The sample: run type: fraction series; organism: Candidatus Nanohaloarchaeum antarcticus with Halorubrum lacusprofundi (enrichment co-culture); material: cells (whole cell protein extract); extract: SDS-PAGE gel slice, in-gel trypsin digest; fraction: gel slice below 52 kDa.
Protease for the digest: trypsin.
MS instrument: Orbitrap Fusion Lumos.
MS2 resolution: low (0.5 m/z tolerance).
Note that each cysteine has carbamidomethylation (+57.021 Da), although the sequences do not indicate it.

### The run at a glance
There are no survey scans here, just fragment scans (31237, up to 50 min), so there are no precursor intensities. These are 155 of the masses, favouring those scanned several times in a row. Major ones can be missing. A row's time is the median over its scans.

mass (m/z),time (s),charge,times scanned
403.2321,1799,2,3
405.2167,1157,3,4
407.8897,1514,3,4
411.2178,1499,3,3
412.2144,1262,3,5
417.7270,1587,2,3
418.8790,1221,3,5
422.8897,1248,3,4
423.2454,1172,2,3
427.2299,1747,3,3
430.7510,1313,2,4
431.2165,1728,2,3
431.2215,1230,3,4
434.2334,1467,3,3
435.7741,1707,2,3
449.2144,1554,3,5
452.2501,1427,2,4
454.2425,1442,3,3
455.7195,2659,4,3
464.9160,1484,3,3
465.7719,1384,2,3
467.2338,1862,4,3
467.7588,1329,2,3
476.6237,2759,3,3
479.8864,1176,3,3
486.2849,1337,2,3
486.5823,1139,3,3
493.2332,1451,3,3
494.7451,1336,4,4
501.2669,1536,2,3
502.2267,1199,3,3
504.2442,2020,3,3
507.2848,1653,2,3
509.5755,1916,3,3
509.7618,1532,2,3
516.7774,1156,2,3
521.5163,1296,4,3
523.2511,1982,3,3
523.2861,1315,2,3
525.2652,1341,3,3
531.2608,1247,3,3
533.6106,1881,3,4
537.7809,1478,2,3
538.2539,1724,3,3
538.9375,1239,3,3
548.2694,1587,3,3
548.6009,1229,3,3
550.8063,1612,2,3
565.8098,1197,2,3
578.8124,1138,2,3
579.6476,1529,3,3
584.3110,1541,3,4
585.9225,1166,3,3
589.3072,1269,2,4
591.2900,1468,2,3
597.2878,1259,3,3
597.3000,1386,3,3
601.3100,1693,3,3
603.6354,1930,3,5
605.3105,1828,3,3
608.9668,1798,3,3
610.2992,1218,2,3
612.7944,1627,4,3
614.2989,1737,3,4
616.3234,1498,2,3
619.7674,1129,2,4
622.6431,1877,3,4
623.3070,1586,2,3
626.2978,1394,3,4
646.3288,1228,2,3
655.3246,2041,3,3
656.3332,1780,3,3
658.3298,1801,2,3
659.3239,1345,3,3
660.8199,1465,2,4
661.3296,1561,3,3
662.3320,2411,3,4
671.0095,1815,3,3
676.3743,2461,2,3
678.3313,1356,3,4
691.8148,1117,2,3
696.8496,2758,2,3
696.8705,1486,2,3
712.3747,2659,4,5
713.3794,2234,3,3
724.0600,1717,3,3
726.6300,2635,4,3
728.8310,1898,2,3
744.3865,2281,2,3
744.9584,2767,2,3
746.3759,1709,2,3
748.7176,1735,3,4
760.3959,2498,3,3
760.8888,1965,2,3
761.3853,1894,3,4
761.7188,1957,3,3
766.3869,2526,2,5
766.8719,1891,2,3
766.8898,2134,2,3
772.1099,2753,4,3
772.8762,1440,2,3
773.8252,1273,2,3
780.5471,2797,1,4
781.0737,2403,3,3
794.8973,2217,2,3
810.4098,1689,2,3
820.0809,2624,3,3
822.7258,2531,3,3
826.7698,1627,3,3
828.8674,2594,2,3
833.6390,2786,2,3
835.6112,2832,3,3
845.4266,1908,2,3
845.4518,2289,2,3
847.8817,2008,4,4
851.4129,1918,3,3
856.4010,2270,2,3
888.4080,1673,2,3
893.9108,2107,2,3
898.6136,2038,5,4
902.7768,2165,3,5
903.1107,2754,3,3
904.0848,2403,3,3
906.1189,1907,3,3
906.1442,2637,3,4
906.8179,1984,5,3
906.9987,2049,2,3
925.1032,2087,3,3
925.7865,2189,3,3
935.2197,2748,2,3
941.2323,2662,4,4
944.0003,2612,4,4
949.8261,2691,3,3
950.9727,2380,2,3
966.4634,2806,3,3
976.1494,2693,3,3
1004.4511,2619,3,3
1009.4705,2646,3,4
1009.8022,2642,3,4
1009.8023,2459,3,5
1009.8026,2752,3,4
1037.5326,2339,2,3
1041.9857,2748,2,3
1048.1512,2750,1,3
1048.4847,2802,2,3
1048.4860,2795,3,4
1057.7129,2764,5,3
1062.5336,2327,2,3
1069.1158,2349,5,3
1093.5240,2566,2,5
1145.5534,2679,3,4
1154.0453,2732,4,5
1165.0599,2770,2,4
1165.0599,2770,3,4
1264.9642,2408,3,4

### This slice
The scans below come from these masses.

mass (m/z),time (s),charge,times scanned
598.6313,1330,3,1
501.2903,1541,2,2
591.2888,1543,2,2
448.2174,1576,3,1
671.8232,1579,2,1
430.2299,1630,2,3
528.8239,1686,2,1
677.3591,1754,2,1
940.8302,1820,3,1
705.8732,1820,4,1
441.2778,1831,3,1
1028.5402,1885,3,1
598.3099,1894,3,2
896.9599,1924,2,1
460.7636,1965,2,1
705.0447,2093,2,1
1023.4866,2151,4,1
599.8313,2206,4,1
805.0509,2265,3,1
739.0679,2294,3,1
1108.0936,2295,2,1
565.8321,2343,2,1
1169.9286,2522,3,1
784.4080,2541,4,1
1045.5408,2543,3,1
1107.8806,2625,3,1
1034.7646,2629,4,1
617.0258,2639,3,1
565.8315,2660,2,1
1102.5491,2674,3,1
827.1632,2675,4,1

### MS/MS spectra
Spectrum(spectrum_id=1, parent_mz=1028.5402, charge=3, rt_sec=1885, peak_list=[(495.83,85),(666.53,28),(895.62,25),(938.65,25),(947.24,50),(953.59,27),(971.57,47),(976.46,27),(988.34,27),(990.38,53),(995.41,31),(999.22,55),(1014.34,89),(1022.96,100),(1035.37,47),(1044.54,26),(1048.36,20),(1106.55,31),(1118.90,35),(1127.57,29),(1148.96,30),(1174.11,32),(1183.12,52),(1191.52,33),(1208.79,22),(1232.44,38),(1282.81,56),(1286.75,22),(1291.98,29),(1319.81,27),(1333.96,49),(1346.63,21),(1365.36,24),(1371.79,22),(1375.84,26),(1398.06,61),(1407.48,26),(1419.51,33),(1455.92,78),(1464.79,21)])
Annotation: 495.83 is y9^2+, 666.53 is y20^3+, 971.57 is y29^3+, 990.38 is y9 or b21^2+, 999.22 is y20^2+, 1022.96 is prec-H2O^3+, 1127.57 is b12-NH3 or y23^2+, 1148.96 is b24^2+, 1191.52 is y24^2+, 1286.75 is y13-H2O, 1291.98 is y26^2+, 1319.81 is b28^2+, 1371.79 is a14, 1375.84 is y14, 1398.06 is b29^2+
Best candidate: TAVETTVEAANGRVPVIAGAADTTVSGVRDR - highly likely, 90%

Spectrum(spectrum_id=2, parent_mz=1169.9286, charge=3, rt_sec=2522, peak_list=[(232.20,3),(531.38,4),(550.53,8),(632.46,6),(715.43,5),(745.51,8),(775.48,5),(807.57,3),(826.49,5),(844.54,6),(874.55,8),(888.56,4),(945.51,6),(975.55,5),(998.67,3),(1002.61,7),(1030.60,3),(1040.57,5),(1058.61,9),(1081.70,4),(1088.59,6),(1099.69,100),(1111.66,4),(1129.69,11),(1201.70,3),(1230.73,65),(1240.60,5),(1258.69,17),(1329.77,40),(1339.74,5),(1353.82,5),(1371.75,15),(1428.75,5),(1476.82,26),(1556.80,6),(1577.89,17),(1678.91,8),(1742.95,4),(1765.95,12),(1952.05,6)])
Annotation: 232.20 is y2, 531.38 is y5, 550.53 is y10^2+, 632.46 is y6, 715.43 is b7, 745.51 is y7, 807.57 is b16^2+, 826.49 is b8-H2O, 844.54 is b8, 874.55 is y8, 945.51 is b9, 1002.61 is y9, 1030.60 is a10, 1058.61 is b10, 1099.69 is y10, 1111.66 is b11-H2O, 1129.69 is b11, 1230.73 is y11, 1240.60 is b12-H2O, 1258.69 is b12, 1329.77 is y12, 1353.82 is b13-H2O, 1371.75 is b13, 1428.75 is b14, 1476.82 is y13, 1556.80 is b15, 1577.89 is y14, 1678.91 is y15, 1742.95 is b17, 1765.95 is y16, 1952.05 is y18
Best candidate: AVIDKGMETLAEIGQGESTTFVMPQELTSLVGR - almost certain, 99%

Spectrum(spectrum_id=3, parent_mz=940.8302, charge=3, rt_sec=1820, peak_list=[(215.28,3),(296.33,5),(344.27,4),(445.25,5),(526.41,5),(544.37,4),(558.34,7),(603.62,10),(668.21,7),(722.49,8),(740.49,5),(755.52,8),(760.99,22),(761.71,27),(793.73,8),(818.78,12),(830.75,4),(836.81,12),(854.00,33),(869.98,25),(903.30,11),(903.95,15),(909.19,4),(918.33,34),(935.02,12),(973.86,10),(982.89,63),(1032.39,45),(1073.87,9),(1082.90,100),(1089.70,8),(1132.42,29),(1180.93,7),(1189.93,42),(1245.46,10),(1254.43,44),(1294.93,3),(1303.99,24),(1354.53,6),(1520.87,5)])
Annotation: 215.28 is b2, 296.33 is b3-H2O, 558.34 is b5, 603.62 is y11^2+, 668.21 is y12^2+, 740.49 is b7-H2O, 755.52 is y21^3+, 760.99 is y14^2+, 793.73 is y22^3+, 818.78 is y15^2+, 836.81 is y23^3+, 854.00 is y16^2+, 903.30 is y25^3+, 909.19 is y17-H2O^2+, 918.33 is y17^2+, 935.02 is prec-H2O^3+, 973.86 is y18-H2O^2+ or y18-NH3^2+, 982.89 is y18^2+, 1032.39 is y19^2+, 1073.87 is y20-H2O^2+ or y20-NH3^2+, 1082.90 is y20^2+, 1132.42 is y21^2+, 1189.93 is y22^2+, 1245.46 is y23-H2O^2+ or y23-NH3^2+, 1254.43 is y23^2+, 1303.99 is y24^2+, 1354.53 is y25^2+, 1520.87 is y14
Best candidate: ITVEDVTVEKADGEEVPRPIPASNVR - almost certain, 99%

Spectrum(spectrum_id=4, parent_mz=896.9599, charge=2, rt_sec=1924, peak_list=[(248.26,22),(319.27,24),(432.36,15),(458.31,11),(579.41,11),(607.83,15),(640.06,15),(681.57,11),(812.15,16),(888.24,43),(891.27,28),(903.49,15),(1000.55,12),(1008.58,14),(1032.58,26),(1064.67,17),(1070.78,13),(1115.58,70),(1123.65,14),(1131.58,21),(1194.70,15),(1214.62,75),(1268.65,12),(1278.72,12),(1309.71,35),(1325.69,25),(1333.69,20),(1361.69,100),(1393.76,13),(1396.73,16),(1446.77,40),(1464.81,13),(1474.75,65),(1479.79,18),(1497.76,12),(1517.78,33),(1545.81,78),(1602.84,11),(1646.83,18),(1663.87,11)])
Annotation: 248.26 is y2, 319.27 is y3, 432.36 is y4, 579.41 is y5, 607.83 is b12^2+, 640.06 is y11^2+, 681.57 is b13^2+, 812.15 is y15^2+, 888.24 is prec-H2O^2+, 1000.55 is b10, 1064.67 is y9, 1115.58 is b11, 1214.62 is b12, 1278.72 is y11, 1333.69 is a13, 1361.69 is b13, 1393.76 is y12, 1446.77 is a14 or y13-H2O, 1464.81 is y13, 1474.75 is b14, 1517.78 is a15 or y14-H2O, 1545.81 is b15, 1646.83 is b16
Best candidate: GLSAADVDRDDVFLATK - almost certain, 99%

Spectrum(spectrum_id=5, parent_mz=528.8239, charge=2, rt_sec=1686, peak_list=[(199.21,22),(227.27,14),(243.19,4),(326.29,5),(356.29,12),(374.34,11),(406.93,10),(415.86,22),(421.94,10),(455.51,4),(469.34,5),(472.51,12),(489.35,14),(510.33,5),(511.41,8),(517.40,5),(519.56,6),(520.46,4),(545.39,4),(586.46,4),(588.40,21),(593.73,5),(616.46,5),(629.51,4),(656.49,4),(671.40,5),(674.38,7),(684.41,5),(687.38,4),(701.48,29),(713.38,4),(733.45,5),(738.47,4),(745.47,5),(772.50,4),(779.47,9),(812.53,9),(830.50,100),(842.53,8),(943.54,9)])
Annotation: 199.21 is a2, 227.27 is b2, 356.29 is b3, 374.34 is y3, 406.93 is y7-H2O^2+, 415.86 is y7^2+, 469.34 is b4, 472.51 is y8^2+, 489.35 is y4, 588.40 is y5, 684.41 is y6-NH3, 701.48 is y6, 812.53 is y7-H2O, 830.50 is y7, 943.54 is y8
Best candidate: LIELVDARK - almost certain, 99%

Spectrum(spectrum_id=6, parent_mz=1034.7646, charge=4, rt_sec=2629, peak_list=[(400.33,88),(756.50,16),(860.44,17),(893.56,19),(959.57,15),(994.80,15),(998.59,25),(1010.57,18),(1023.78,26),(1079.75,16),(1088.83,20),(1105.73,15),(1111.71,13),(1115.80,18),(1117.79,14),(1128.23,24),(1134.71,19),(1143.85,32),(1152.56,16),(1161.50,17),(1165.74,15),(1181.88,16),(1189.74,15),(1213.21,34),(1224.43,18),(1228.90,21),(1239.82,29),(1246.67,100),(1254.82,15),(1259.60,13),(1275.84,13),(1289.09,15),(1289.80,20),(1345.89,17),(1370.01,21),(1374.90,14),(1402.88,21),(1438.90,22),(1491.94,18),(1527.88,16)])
Annotation: 400.33 is y3, 756.50 is y7, 893.56 is y8, 959.57 is y28^3+, 998.59 is b10, 1079.75 is y21-H2O^2+, 1088.83 is y21^2+, 1105.73 is y10, 1128.23 is y32^3+, 1143.85 is b22^2+, 1161.50 is b11, 1181.88 is y23^2+, 1246.67 is b37^3+, 1275.84 is y37^3+, 1289.09 is y25^2+, 1345.89 is y26^2+, 1402.88 is b27^2+, 1438.90 is y28^2+
Best candidate: VPDGVTDADQYVADITNADAVREAMEGVGAVIHLAGDPRK - highly likely, 90%

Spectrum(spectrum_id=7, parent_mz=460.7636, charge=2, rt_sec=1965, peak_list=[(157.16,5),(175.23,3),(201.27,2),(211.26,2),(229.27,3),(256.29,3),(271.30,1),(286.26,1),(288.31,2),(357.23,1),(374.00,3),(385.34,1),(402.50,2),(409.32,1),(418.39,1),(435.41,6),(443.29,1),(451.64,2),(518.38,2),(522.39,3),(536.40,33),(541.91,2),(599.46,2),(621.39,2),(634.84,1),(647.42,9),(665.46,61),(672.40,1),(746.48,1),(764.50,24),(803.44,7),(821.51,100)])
Annotation: 175.23 is y1, 256.29 is b3, 288.31 is y2, 435.41 is y3, 536.40 is y4, 647.42 is y5-H2O, 665.46 is y5, 764.50 is y6, 803.44 is y7-H2O, 821.51 is y7
Best candidate: VGVETFLR - almost certain, 99%

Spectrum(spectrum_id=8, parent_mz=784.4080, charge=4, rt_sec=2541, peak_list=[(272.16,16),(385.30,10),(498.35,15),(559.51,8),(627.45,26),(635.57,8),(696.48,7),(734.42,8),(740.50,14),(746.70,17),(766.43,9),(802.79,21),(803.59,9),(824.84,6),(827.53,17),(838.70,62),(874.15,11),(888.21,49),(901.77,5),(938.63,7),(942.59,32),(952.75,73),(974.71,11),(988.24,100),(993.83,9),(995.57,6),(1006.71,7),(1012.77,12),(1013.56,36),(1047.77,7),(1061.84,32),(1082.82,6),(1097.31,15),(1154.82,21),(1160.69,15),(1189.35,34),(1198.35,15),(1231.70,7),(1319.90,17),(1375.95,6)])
Annotation: 272.16 is y2, 385.30 is y3 or b3, 498.35 is y4, 559.51 is b15^3+, 627.45 is y5, 635.57 is b17^3+, 734.42 is b6, 740.50 is y6, 746.70 is b13^2+, 802.79 is b14^2+, 827.53 is y7, 838.70 is b15^2+, 888.21 is b16^2+, 942.59 is y8, 952.75 is b17^2+, 988.24 is b18^2+, 995.57 is y9-H2O, 1013.56 is y9, 1061.84 is b19^2+, 1097.31 is b20^2+, 1154.82 is b21^2+, 1160.69 is y10, 1189.35 is b22-H2O^2+, 1198.35 is b22^2+, 1231.70 is y11
Best candidate: LRDYADTVSGREQLAVEAFADSLELIPR - almost certain, 99%

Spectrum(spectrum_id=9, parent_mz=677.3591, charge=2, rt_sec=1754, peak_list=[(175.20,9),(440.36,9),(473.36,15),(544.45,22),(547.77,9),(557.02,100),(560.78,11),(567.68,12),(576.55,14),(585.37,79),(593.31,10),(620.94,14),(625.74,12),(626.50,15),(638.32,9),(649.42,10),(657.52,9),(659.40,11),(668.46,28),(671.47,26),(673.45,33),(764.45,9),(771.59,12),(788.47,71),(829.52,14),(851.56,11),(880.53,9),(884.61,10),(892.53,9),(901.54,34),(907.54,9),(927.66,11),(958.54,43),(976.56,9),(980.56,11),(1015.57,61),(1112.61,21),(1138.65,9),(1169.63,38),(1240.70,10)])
Annotation: 175.20 is y1, 473.36 is y4, 544.45 is y5, 557.02 is y11^2+, 585.37 is y12^2+, 620.94 is y13^2+, 668.46 is prec-H2O^2+, 673.45 is y6, 788.47 is y7, 901.54 is y8, 958.54 is y9, 1015.57 is y10, 1112.61 is y11, 1169.63 is y12, 1240.70 is y13
Best candidate: LAGPGGLDEAAINR - almost certain, 99%

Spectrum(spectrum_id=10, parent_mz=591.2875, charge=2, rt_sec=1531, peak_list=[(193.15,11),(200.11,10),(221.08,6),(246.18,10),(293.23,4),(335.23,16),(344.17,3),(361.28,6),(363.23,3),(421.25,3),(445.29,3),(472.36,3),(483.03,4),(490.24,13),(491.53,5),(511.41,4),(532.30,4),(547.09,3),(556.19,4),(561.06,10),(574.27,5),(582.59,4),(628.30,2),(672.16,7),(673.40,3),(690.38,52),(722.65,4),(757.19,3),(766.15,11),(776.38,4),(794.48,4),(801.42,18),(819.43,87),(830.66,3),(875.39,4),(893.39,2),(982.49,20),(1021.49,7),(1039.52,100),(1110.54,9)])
Annotation: 200.11 is b3, 246.18 is y2, 335.23 is a4, 344.17 is y3-NH3, 361.28 is y3, 363.23 is b4, 472.36 is y4-H2O, 490.24 is y4, 690.38 is y6, 801.42 is y7-H2O, 819.43 is y7, 982.49 is y8, 1021.49 is y9-H2O, 1039.52 is y9, 1110.54 is y10
Best candidate: AAGYETVEDVK - almost certain, 99%

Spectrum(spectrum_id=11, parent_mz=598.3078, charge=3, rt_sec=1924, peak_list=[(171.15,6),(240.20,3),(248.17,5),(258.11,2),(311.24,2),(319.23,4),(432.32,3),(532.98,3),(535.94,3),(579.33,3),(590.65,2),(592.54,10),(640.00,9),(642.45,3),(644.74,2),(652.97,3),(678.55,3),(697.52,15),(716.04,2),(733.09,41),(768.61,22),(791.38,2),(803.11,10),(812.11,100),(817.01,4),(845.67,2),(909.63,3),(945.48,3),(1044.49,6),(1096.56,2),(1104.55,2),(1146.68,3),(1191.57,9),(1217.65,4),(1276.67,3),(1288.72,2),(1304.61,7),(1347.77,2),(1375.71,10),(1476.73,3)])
Same neutral mass as scan 4, in a different charge state and at about the same time. The peaks in common include scan 4's y2, y3, y4, y5, y11^2+ and y15^2+.
Annotation: 171.15 is b2, 240.20 is b3-H2O, 248.17 is y2, 258.11 is b3, 311.24 is b4-H2O, 319.23 is y3, 432.32 is y4, 532.98 is y9^2+, 579.33 is y5, 592.54 is prec-H2O^3+, 640.00 is y11^2+, 678.55 is y6, 697.52 is y12^2+, 733.09 is y13^2+, 768.61 is y14^2+, 803.11 is y15-H2O^2+, 812.11 is y15^2+, 1375.71 is y12-H2O
Best candidate: GLSAADVDRDDVFLATK - almost certain, 99%

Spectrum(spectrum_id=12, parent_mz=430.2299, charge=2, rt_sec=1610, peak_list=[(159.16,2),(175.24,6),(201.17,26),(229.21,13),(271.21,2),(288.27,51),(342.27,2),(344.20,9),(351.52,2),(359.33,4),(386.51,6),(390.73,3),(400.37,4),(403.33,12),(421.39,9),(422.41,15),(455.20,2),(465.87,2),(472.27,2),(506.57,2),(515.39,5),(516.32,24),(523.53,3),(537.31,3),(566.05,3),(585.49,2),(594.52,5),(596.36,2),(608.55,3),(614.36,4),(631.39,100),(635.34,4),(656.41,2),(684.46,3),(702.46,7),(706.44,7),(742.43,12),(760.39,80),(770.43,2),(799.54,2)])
Annotation: 175.24 is y1, 201.17 is a2, 229.21 is b2, 271.21 is y2-NH3, 288.27 is y2, 344.20 is b3, 403.33 is y3, 421.39 is prec-H2O^2+, 516.32 is y4, 614.36 is y5-NH3, 631.39 is y5, 742.43 is y6-H2O, 760.39 is y6
Best candidate: VEDIDLR - almost certain, 98%

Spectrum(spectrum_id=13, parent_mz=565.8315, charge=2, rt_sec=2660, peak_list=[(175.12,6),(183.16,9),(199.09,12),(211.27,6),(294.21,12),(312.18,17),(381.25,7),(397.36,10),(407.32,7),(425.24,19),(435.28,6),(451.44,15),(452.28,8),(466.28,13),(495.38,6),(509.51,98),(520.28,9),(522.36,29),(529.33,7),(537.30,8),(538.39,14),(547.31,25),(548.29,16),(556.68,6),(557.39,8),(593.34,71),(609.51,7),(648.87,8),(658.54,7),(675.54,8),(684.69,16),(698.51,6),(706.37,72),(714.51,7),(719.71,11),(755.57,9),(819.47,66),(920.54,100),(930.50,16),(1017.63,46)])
Annotation: 175.12 is y1, 183.16 is a2, 211.27 is b2, 294.21 is b3-H2O, 312.18 is b3, 397.36 is a4, 407.32 is b4-H2O, 425.24 is b4, 509.51 is y9^2+, 520.28 is b5-H2O, 522.36 is y4, 538.39 is b5, 593.34 is y5, 609.51 is b6, 706.37 is y6, 819.47 is y7, 920.54 is y8, 1017.63 is y9
Best candidate: IPTLLAAFER - almost certain, 99%

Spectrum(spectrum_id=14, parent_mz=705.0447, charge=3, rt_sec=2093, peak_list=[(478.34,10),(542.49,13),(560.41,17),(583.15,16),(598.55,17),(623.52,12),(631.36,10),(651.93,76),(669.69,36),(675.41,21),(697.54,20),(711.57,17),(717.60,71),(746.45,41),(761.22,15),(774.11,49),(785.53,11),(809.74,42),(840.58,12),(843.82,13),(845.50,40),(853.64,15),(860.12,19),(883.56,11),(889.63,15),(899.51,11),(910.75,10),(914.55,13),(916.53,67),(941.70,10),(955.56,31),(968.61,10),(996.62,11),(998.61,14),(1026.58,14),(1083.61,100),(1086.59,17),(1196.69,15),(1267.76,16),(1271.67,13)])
Annotation: 478.34 is b9^2+, 542.49 is b11^2+, 560.41 is y4, 598.55 is b6, 675.41 is y5, 711.57 is b7, 746.45 is y6, 840.58 is b8, 845.50 is y7, 899.51 is y8-NH3, 916.53 is y8, 955.56 is b9, 1026.58 is b10, 1083.61 is b11, 1086.59 is y10, 1196.69 is b12, 1267.76 is b13
Best candidate: TRVIGALEDAGIAVADFHTR with an M+1 precursor - almost certain, 99%

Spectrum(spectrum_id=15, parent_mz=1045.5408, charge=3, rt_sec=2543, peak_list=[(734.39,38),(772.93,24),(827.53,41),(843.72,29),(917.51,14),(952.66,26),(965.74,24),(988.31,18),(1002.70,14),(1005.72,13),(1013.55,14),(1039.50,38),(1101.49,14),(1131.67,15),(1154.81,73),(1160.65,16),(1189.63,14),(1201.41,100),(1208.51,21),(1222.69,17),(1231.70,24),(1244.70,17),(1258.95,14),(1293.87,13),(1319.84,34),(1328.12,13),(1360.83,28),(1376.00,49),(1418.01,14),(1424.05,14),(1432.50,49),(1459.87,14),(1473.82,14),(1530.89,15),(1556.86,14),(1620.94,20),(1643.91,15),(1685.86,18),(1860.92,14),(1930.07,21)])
The same neutral mass as scan 8, at another charge and at about the same time. Recurring here: that scan's b6, b17^2+, b18^2+, b21^2+, y7, y9, y10 and y11.
Annotation: 734.39 is b6, 827.53 is y7, 952.66 is b17^2+, 988.31 is b18^2+, 1013.55 is y9, 1039.50 is prec-H2O^3+, 1101.49 is y20^2+, 1154.81 is b21^2+, 1160.65 is y10, 1201.41 is y22^2+, 1231.70 is y11, 1258.95 is y23^2+, 1360.83 is y12, 1376.00 is y25^2+ or b25^2+, 1432.50 is b26^2+, 1459.87 is y13, 1473.82 is b13-H2O, 1530.89 is y14, 1643.91 is y15
Best candidate: LRDYADTVSGREQLAVEAFADSLELIPR - almost certain, 99%

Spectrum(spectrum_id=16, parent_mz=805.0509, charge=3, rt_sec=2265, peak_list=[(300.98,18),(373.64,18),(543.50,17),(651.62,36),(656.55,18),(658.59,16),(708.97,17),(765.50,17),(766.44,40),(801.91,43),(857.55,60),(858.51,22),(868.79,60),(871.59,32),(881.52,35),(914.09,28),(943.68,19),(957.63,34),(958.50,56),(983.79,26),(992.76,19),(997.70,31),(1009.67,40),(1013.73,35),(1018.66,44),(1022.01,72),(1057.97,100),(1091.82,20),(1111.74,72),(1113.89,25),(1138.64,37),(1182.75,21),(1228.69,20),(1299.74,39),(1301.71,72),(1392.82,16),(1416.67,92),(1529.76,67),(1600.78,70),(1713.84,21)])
Annotation: 651.62 is y10^2+, 708.97 is y11^2+, 765.50 is y12^2+, 766.44 is y6, 857.55 is y14^2+, 881.52 is y7, 914.09 is y15^2+, 957.63 is y16^2+, 997.70 is b10, 1009.67 is y8, 1022.01 is y17^2+, 1057.97 is y18^2+, 1113.89 is y19^2+, 1138.64 is y9, 1301.71 is y10, 1416.67 is y11, 1529.76 is y12, 1600.78 is y13, 1713.84 is y14
Best candidate: DALAESLLALDYEKDDYDTPR - almost certain, 99%

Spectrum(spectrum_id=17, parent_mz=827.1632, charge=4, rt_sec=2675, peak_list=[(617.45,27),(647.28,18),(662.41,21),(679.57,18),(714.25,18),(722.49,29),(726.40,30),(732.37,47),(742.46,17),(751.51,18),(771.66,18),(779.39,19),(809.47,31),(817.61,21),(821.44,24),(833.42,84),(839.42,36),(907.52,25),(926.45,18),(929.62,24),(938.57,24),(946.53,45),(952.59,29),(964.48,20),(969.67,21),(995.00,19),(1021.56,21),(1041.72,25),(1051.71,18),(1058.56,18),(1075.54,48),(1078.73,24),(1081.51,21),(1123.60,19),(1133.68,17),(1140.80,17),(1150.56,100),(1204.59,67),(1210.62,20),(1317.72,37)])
Annotation: 617.45 is y5, 722.49 is b7, 732.37 is y6, 779.39 is b8, 809.47 is b17^2+, 833.42 is y7, 907.52 is b9, 946.53 is y8, 964.48 is b10, 995.00 is b20^2+, 1021.56 is b11, 1051.71 is b21^2+, 1058.56 is y9-NH3, 1075.54 is y9, 1078.73 is y19^2+, 1150.56 is b12, 1204.59 is y10, 1317.72 is y11
Best candidate: VVVHMGVGQGGEPLADAEEIIEEITDQQSVR - almost certain, 99%

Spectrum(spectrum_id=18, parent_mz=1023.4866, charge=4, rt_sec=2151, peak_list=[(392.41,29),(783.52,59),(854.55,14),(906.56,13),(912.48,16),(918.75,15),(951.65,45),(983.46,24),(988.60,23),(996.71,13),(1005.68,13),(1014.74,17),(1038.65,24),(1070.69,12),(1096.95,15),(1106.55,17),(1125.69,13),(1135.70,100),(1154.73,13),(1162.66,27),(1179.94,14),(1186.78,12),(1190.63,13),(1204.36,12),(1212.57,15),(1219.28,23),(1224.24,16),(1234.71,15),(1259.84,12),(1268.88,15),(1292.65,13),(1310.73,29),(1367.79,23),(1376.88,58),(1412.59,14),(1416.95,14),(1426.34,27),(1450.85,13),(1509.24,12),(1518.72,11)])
Annotation: -
Best candidate: no confident match

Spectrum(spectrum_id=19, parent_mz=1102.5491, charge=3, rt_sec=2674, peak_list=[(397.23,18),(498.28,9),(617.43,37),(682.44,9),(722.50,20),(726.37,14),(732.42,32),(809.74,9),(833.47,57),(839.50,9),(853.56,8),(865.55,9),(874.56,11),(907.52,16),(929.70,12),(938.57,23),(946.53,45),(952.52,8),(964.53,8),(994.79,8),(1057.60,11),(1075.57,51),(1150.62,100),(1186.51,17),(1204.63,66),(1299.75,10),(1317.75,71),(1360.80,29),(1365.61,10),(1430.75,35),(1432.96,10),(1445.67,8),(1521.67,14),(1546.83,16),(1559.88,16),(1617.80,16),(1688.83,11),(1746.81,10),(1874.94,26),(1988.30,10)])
Same neutral mass as scan 17, in a different charge state and at about the same time. Shared peaks include that scan's b20^2+, y5, y6, y7, y8, y9, y10 and y11.
Annotation: 617.43 is y5, 722.50 is b7, 732.42 is y6, 809.74 is b17^2+, 833.47 is y7, 907.52 is b9, 929.70 is b19-H2O^2+ or y16-NH3^2+, 946.53 is y8, 964.53 is b10, 994.79 is b20^2+, 1057.60 is y9-H2O, 1075.57 is y9, 1150.62 is b12, 1204.63 is y10, 1299.75 is y11-H2O, 1317.75 is y11, 1360.80 is b14, 1430.75 is y12, 1546.83 is b16, 1559.88 is y13, 1617.80 is b17, 1688.83 is y14, 1746.81 is b18, 1874.94 is y16
Best candidate: VVVHMGVGQGGEPLADAEEIIEEITDQQSVR - almost certain, 99%

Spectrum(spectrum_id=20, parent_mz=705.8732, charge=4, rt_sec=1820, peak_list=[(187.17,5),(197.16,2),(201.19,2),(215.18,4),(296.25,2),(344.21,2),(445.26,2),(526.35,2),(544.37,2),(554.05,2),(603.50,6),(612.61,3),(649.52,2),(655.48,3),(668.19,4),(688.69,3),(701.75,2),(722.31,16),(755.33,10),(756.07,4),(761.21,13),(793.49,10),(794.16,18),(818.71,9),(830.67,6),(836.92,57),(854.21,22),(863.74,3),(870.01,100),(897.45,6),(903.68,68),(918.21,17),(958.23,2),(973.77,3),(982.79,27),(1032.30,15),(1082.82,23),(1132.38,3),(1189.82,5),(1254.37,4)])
Same neutral mass as scan 3, in a different charge state and at about the same time. Recurring here: that scan's y19^2+, y20^2+, y21^2+, y21^3+, y22^2+, y22^3+, y23^2+ and y23^3+.
Annotation: 187.17 is a2, 197.16 is b2-H2O, 215.18 is b2, 296.25 is b3-H2O, 554.05 is y10^2+, 603.50 is y11^2+, 612.61 is y17^3+, 655.48 is y18^3+, 668.19 is y12^2+, 688.69 is y19^3+, 722.31 is y20^3+, 755.33 is y21^3+, 761.21 is y14^2+, 793.49 is y22^3+, 818.71 is y15^2+, 836.92 is y23^3+, 854.21 is y16^2+, 918.21 is y17^2+, 982.79 is y18^2+, 1032.30 is y19^2+, 1082.82 is y20^2+, 1132.38 is y21^2+, 1189.82 is y22^2+, 1254.37 is y23^2+
Best candidate: ITVEDVTVEKADGEEVPRPIPASNVR - almost certain, 99%

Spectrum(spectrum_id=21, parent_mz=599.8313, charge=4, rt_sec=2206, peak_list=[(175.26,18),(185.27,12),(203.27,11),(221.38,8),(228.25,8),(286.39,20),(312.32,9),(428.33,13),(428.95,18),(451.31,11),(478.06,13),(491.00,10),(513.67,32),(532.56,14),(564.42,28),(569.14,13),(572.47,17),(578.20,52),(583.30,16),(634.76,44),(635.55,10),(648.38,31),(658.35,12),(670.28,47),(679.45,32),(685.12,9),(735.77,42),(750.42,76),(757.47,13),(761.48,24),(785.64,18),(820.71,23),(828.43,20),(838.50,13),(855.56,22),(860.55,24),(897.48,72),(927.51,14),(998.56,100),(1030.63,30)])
Annotation: 175.26 is y1, 185.27 is b2, 428.33 is y7^2+, 478.06 is y8^2+, 491.00 is y13^3+, 513.67 is y9^2+, 572.47 is y4, 578.20 is y10^2+, 634.76 is y11^2+, 658.35 is b7, 670.28 is y12^2+, 735.77 is y13^2+, 757.47 is b8, 820.71 is y15^2+, 828.43 is b9, 838.50 is y7-NH3, 855.56 is y7, 927.51 is b10
Best candidate: IAEDTGAVAVMALEAVPADIRKR - almost certain, 99%

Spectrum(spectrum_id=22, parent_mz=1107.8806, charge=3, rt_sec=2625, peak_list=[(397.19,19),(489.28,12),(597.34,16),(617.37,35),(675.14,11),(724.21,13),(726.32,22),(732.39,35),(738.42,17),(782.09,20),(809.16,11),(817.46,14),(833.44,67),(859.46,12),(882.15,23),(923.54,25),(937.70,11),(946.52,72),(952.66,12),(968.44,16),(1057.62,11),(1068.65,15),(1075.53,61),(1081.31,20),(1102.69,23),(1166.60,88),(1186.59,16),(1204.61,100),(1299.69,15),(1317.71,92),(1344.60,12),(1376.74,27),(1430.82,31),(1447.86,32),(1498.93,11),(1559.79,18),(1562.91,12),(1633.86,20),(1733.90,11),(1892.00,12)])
Against scan 19, this peptide measures about 15.99 Da heavier. The peaks in common include scan 19's y6, y7, y8, y9, y10, y11, y12 and y13. Shifted by that mass: scan 19's b7 to 738.42, b9 to 923.54, b12 to 1166.60, b14 to 1376.74, b17 to 1633.86.
Annotation: 489.28 is y4, 617.37 is y5, 724.21 is b15^2+, 732.39 is y6, 738.42 is b7, 782.09 is b16^2+, 817.46 is b17^2+, 833.44 is y7, 882.15 is b18^2+, 923.54 is b9, 937.70 is b19-H2O^2+ or y16^2+, 946.52 is y8, 1057.62 is y9-H2O, 1075.53 is y9, 1166.60 is b12, 1186.59 is y10-H2O, 1204.61 is y10, 1299.69 is y11-H2O, 1317.71 is y11, 1344.60 is b26-H2O^2+ or b26-NH3^2+, 1376.74 is b14, 1430.82 is y12, 1447.86 is b15, 1559.79 is y13, 1633.86 is b17, 1892.00 is b19
Best candidate: VVVHM[Oxidation]GVGQGGEPLADAEEIIEEITDQQSVR - almost certain, 99%

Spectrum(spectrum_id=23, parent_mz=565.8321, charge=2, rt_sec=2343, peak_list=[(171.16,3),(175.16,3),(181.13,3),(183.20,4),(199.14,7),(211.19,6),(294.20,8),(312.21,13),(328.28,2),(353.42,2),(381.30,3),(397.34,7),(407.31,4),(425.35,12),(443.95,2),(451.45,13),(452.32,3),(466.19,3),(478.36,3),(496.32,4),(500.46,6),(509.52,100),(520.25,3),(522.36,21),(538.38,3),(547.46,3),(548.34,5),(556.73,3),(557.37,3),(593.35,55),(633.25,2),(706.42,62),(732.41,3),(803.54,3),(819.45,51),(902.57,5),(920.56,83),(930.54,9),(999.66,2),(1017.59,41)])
The same precursor as scan 13, but 5 min earlier. Recurring here: that scan's y1, y4, y5, y6, y7, y8, y9 and y9^2+.
Annotation: 175.16 is y1, 183.20 is a2, 211.19 is b2, 294.20 is b3-H2O, 312.21 is b3, 397.34 is a4, 407.31 is b4-H2O, 425.35 is b4, 451.45 is y3, 452.32 is y3 isotope, 509.52 is y9^2+, 522.36 is y4, 538.38 is b5, 593.35 is y5, 706.42 is y6, 819.45 is y7, 902.57 is y8-H2O, 920.56 is y8, 999.66 is y9-H2O, 1017.59 is y9
Best candidate: IPTLLAAFER - almost certain, 99%

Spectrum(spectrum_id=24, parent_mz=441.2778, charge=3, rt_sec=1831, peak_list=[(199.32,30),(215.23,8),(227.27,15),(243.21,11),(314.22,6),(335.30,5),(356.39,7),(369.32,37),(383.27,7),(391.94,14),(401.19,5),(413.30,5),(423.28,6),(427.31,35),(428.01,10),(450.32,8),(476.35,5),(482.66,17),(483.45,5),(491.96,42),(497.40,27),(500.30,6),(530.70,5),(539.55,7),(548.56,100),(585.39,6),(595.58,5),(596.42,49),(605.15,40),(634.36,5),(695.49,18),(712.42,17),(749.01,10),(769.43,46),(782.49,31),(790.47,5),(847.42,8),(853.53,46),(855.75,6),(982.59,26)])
Annotation: 199.32 is a2, 227.27 is b2, 314.22 is b6^2+, 369.32 is y3, 391.94 is y7^2+, 413.30 is b8^2+, 427.31 is y8^2+, 491.96 is y9^2+, 497.40 is y4, 548.56 is y10^2+, 596.42 is y5, 605.15 is y11^2+, 695.49 is y6, 782.49 is y7, 853.53 is y8, 982.59 is y9
Best candidate: ILLEASVVKPPR - almost certain, 99%

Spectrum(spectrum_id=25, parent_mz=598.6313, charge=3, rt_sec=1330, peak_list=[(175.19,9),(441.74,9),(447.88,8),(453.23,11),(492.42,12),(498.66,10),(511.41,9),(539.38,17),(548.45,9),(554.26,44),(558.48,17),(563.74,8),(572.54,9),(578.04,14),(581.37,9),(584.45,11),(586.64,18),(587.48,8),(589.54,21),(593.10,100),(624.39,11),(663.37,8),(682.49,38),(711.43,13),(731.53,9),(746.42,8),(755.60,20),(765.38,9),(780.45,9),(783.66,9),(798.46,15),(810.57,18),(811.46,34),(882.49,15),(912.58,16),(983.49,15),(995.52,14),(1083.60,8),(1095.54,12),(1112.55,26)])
Annotation: 175.19 is y1, 441.74 is y7^2+, 453.23 is y3, 492.42 is b9^2+, 511.41 is b4, 554.26 is y4, 593.10 is prec-H2O^3+, 624.39 is b5, 682.49 is y5, 711.43 is b6, 746.42 is y13-H2O^2+, 755.60 is y13^2+, 780.45 is b7-H2O, 798.46 is b7, 810.57 is b14^2+, 811.46 is y6, 882.49 is y7, 912.58 is b8, 983.49 is b9, 1083.60 is y9, 1095.54 is b10-NH3, 1112.55 is b10
Best candidate: QRPELSSNAEKTYDR - highly likely, 95%

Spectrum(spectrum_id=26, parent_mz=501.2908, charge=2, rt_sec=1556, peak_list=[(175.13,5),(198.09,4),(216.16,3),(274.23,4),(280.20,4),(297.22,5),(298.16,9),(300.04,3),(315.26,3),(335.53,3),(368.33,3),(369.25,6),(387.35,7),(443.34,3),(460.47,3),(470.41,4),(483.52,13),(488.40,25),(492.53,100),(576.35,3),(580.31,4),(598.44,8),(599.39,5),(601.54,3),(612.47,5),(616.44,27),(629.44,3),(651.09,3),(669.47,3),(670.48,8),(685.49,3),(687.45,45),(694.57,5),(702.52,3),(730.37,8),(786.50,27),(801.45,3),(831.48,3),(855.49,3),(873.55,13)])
Annotation: 175.13 is y1, 198.09 is b2-H2O, 216.16 is b2, 274.23 is y2, 297.22 is b3-H2O, 298.16 is b3-NH3, 315.26 is b3, 368.33 is b4-H2O, 387.35 is y3, 470.41 is y4-H2O, 488.40 is y4, 492.53 is prec-H2O^2+, 598.44 is y5-H2O, 616.44 is y5, 669.47 is y6-H2O, 670.48 is y6-NH3, 687.45 is y6, 786.50 is y7, 855.49 is y8-H2O, 873.55 is y8
Best candidate: QSVAQTIVR - almost certain, 99%

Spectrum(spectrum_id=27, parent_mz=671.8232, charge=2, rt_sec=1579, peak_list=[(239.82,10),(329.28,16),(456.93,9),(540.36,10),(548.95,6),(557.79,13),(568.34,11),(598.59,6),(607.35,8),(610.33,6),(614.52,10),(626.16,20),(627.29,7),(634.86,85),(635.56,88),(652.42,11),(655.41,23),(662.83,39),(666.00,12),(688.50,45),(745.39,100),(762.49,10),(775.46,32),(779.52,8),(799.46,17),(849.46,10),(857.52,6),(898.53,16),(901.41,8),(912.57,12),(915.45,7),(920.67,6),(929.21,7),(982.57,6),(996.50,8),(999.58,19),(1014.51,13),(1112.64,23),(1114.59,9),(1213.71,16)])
Annotation: 329.28 is y3, 456.93 is y8^2+, 540.36 is a5, 548.95 is y10-H2O^2+, 557.79 is y10^2+, 568.34 is b5, 614.52 is y11^2+, 655.41 is b6, 662.83 is prec-H2O^2+, 688.50 is y6, 775.46 is y7, 912.57 is y8, 915.45 is b8, 996.50 is b9-H2O, 1014.51 is b9, 1114.59 is y10
Best candidate: DLSDHSPYVPGR - almost certain, 99%

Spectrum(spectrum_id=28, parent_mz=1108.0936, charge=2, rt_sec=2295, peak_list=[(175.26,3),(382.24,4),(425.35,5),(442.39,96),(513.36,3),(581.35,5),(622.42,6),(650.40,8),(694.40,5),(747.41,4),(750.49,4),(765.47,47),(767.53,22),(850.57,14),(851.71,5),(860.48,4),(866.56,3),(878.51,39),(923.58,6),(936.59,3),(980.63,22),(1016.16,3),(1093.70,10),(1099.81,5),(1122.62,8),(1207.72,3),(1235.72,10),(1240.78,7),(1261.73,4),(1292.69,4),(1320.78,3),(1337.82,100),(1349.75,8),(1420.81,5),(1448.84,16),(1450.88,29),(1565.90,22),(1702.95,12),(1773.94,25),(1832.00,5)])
Annotation: 175.26 is y1, 425.35 is y4-NH3, 442.39 is y4, 513.36 is b5, 622.42 is a6, 650.40 is b6, 747.41 is b7-H2O, 750.49 is y7-NH3, 765.47 is b7, 767.53 is y7, 850.57 is a8, 860.48 is b8-H2O, 866.56 is y8, 878.51 is b8, 923.58 is y9, 980.63 is y10, 1016.16 is y19^2+, 1093.70 is y11, 1122.62 is b10, 1207.72 is a11, 1235.72 is b11, 1240.78 is y12, 1292.69 is b12, 1320.78 is y13-NH3, 1337.82 is y13, 1349.75 is b13, 1420.81 is a14, 1448.84 is b14, 1450.88 is y14, 1565.90 is y15, 1702.95 is y16, 1773.94 is b17, 1832.00 is y17
Best candidate: ALAQEHDLPFLGGVPLDPAVR - almost certain, 99%

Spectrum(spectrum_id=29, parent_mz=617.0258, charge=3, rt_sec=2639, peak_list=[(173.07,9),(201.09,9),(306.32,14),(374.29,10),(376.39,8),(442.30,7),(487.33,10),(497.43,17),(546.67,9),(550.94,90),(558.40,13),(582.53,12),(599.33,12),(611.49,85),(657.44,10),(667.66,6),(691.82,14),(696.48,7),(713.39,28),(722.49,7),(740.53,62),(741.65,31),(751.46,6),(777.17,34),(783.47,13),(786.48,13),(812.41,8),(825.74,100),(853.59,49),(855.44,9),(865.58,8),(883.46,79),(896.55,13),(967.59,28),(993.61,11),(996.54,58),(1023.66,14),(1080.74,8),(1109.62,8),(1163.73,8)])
Annotation: 201.09 is y3^2+, 306.32 is y5^2+, 442.30 is b8^2+, 497.43 is y4-NH3, 611.49 is y5, 713.39 is b6, 722.49 is y6-H2O, 740.53 is y6, 741.65 is y6 isotope, 853.59 is y7, 865.58 is b8-H2O, 883.46 is b8, 996.54 is b9, 1023.66 is y9, 1109.62 is b10
Best candidate: HLAFEDLGLLEPLLLR - highly likely, 90%

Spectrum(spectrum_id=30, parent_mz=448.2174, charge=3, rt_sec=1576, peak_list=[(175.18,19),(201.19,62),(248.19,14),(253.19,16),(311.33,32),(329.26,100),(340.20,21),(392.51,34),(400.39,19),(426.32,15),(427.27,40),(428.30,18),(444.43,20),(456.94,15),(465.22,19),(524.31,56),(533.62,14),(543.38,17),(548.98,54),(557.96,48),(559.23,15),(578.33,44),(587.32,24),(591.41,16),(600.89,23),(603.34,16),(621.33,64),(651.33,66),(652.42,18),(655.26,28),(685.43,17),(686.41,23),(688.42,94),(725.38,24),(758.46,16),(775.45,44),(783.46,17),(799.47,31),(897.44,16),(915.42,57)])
The same neutral mass as scan 27, in a different charge state and at about the same time. The peaks in common include scan 27's b6, b8, y3, y6, y7, y8^2+ and y10^2+.
Annotation: 175.18 is y1, 201.19 is a2, 329.26 is y3, 428.30 is y4, 456.94 is y8^2+, 557.96 is y10^2+, 591.41 is y5, 655.26 is b6, 688.42 is y6, 758.46 is y7-NH3, 775.45 is y7, 897.44 is b8-H2O, 915.42 is b8
Best candidate: DLSDHSPYVPGR - almost certain, 99%

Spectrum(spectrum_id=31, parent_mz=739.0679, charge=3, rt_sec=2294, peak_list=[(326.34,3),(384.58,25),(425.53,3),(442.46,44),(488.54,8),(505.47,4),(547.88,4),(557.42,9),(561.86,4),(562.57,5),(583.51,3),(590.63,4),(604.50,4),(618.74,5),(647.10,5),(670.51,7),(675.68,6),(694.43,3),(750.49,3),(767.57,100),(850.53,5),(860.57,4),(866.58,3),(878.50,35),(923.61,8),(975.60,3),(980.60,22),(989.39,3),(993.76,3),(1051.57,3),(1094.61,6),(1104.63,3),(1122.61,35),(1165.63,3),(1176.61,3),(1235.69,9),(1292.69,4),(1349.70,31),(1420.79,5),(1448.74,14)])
The same neutral mass as scan 28, in a different charge state and at about the same time. Shared peaks include scan 28's b11, b12, b13, b14, y4, y7, y8 and y9.
Annotation: 384.58 is y7^2+, 442.46 is y4, 488.54 is b9^2+, 557.42 is y5, 561.86 is b10^2+, 647.10 is b12^2+, 670.51 is y6, 675.68 is b13^2+, 750.49 is y7-NH3, 767.57 is y7, 850.53 is a8, 860.57 is b8-H2O, 866.58 is y8, 878.50 is b8, 923.61 is y9, 975.60 is b9, 980.60 is y10 or y18^2+, 1104.63 is b10-H2O, 1122.61 is b10, 1235.69 is b11, 1292.69 is b12, 1349.70 is b13, 1448.74 is b14
Best candidate: ALAQEHDLPFLGGVPLDPAVR - almost certain, 99%

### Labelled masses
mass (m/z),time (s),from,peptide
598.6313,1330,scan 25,QRPELSSNAEKTYDR
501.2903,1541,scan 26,QSVAQTIVR
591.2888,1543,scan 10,AAGYETVEDVK
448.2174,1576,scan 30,DLSDHSPYVPGR
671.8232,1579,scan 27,DLSDHSPYVPGR
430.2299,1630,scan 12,VEDIDLR
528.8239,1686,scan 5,LIELVDARK
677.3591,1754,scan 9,LAGPGGLDEAAINR
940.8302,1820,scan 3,ITVEDVTVEKADGEEVPRPIPASNVR
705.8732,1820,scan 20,ITVEDVTVEKADGEEVPRPIPASNVR
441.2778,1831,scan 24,ILLEASVVKPPR
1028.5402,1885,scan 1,TAVETTVEAANGRVPVIAGAADTTVSGVRDR
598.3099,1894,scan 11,GLSAADVDRDDVFLATK
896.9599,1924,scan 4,GLSAADVDRDDVFLATK
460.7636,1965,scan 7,VGVETFLR
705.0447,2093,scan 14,TRVIGALEDAGIAVADFHTR with an M+1 precursor
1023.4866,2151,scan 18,not assigned
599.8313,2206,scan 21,IAEDTGAVAVMALEAVPADIRKR
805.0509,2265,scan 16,DALAESLLALDYEKDDYDTPR
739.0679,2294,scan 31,ALAQEHDLPFLGGVPLDPAVR
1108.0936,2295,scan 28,ALAQEHDLPFLGGVPLDPAVR
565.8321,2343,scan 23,IPTLLAAFER
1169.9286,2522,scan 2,AVIDKGMETLAEIGQGESTTFVMPQELTSLVGR
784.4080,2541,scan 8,LRDYADTVSGREQLAVEAFADSLELIPR
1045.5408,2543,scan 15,LRDYADTVSGREQLAVEAFADSLELIPR
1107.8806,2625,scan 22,VVVHM[Oxidation]GVGQGGEPLADAEEIIEEITDQQSVR
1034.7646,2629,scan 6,VPDGVTDADQYVADITNADAVREAMEGVGAVIHLAGDPRK
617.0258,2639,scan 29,HLAFEDLGLLEPLLLR
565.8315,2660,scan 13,IPTLLAAFER
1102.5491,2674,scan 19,VVVHMGVGQGGEPLADAEEIIEEITDQQSVR
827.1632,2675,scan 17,VVVHMGVGQGGEPLADAEEIIEEITDQQSVR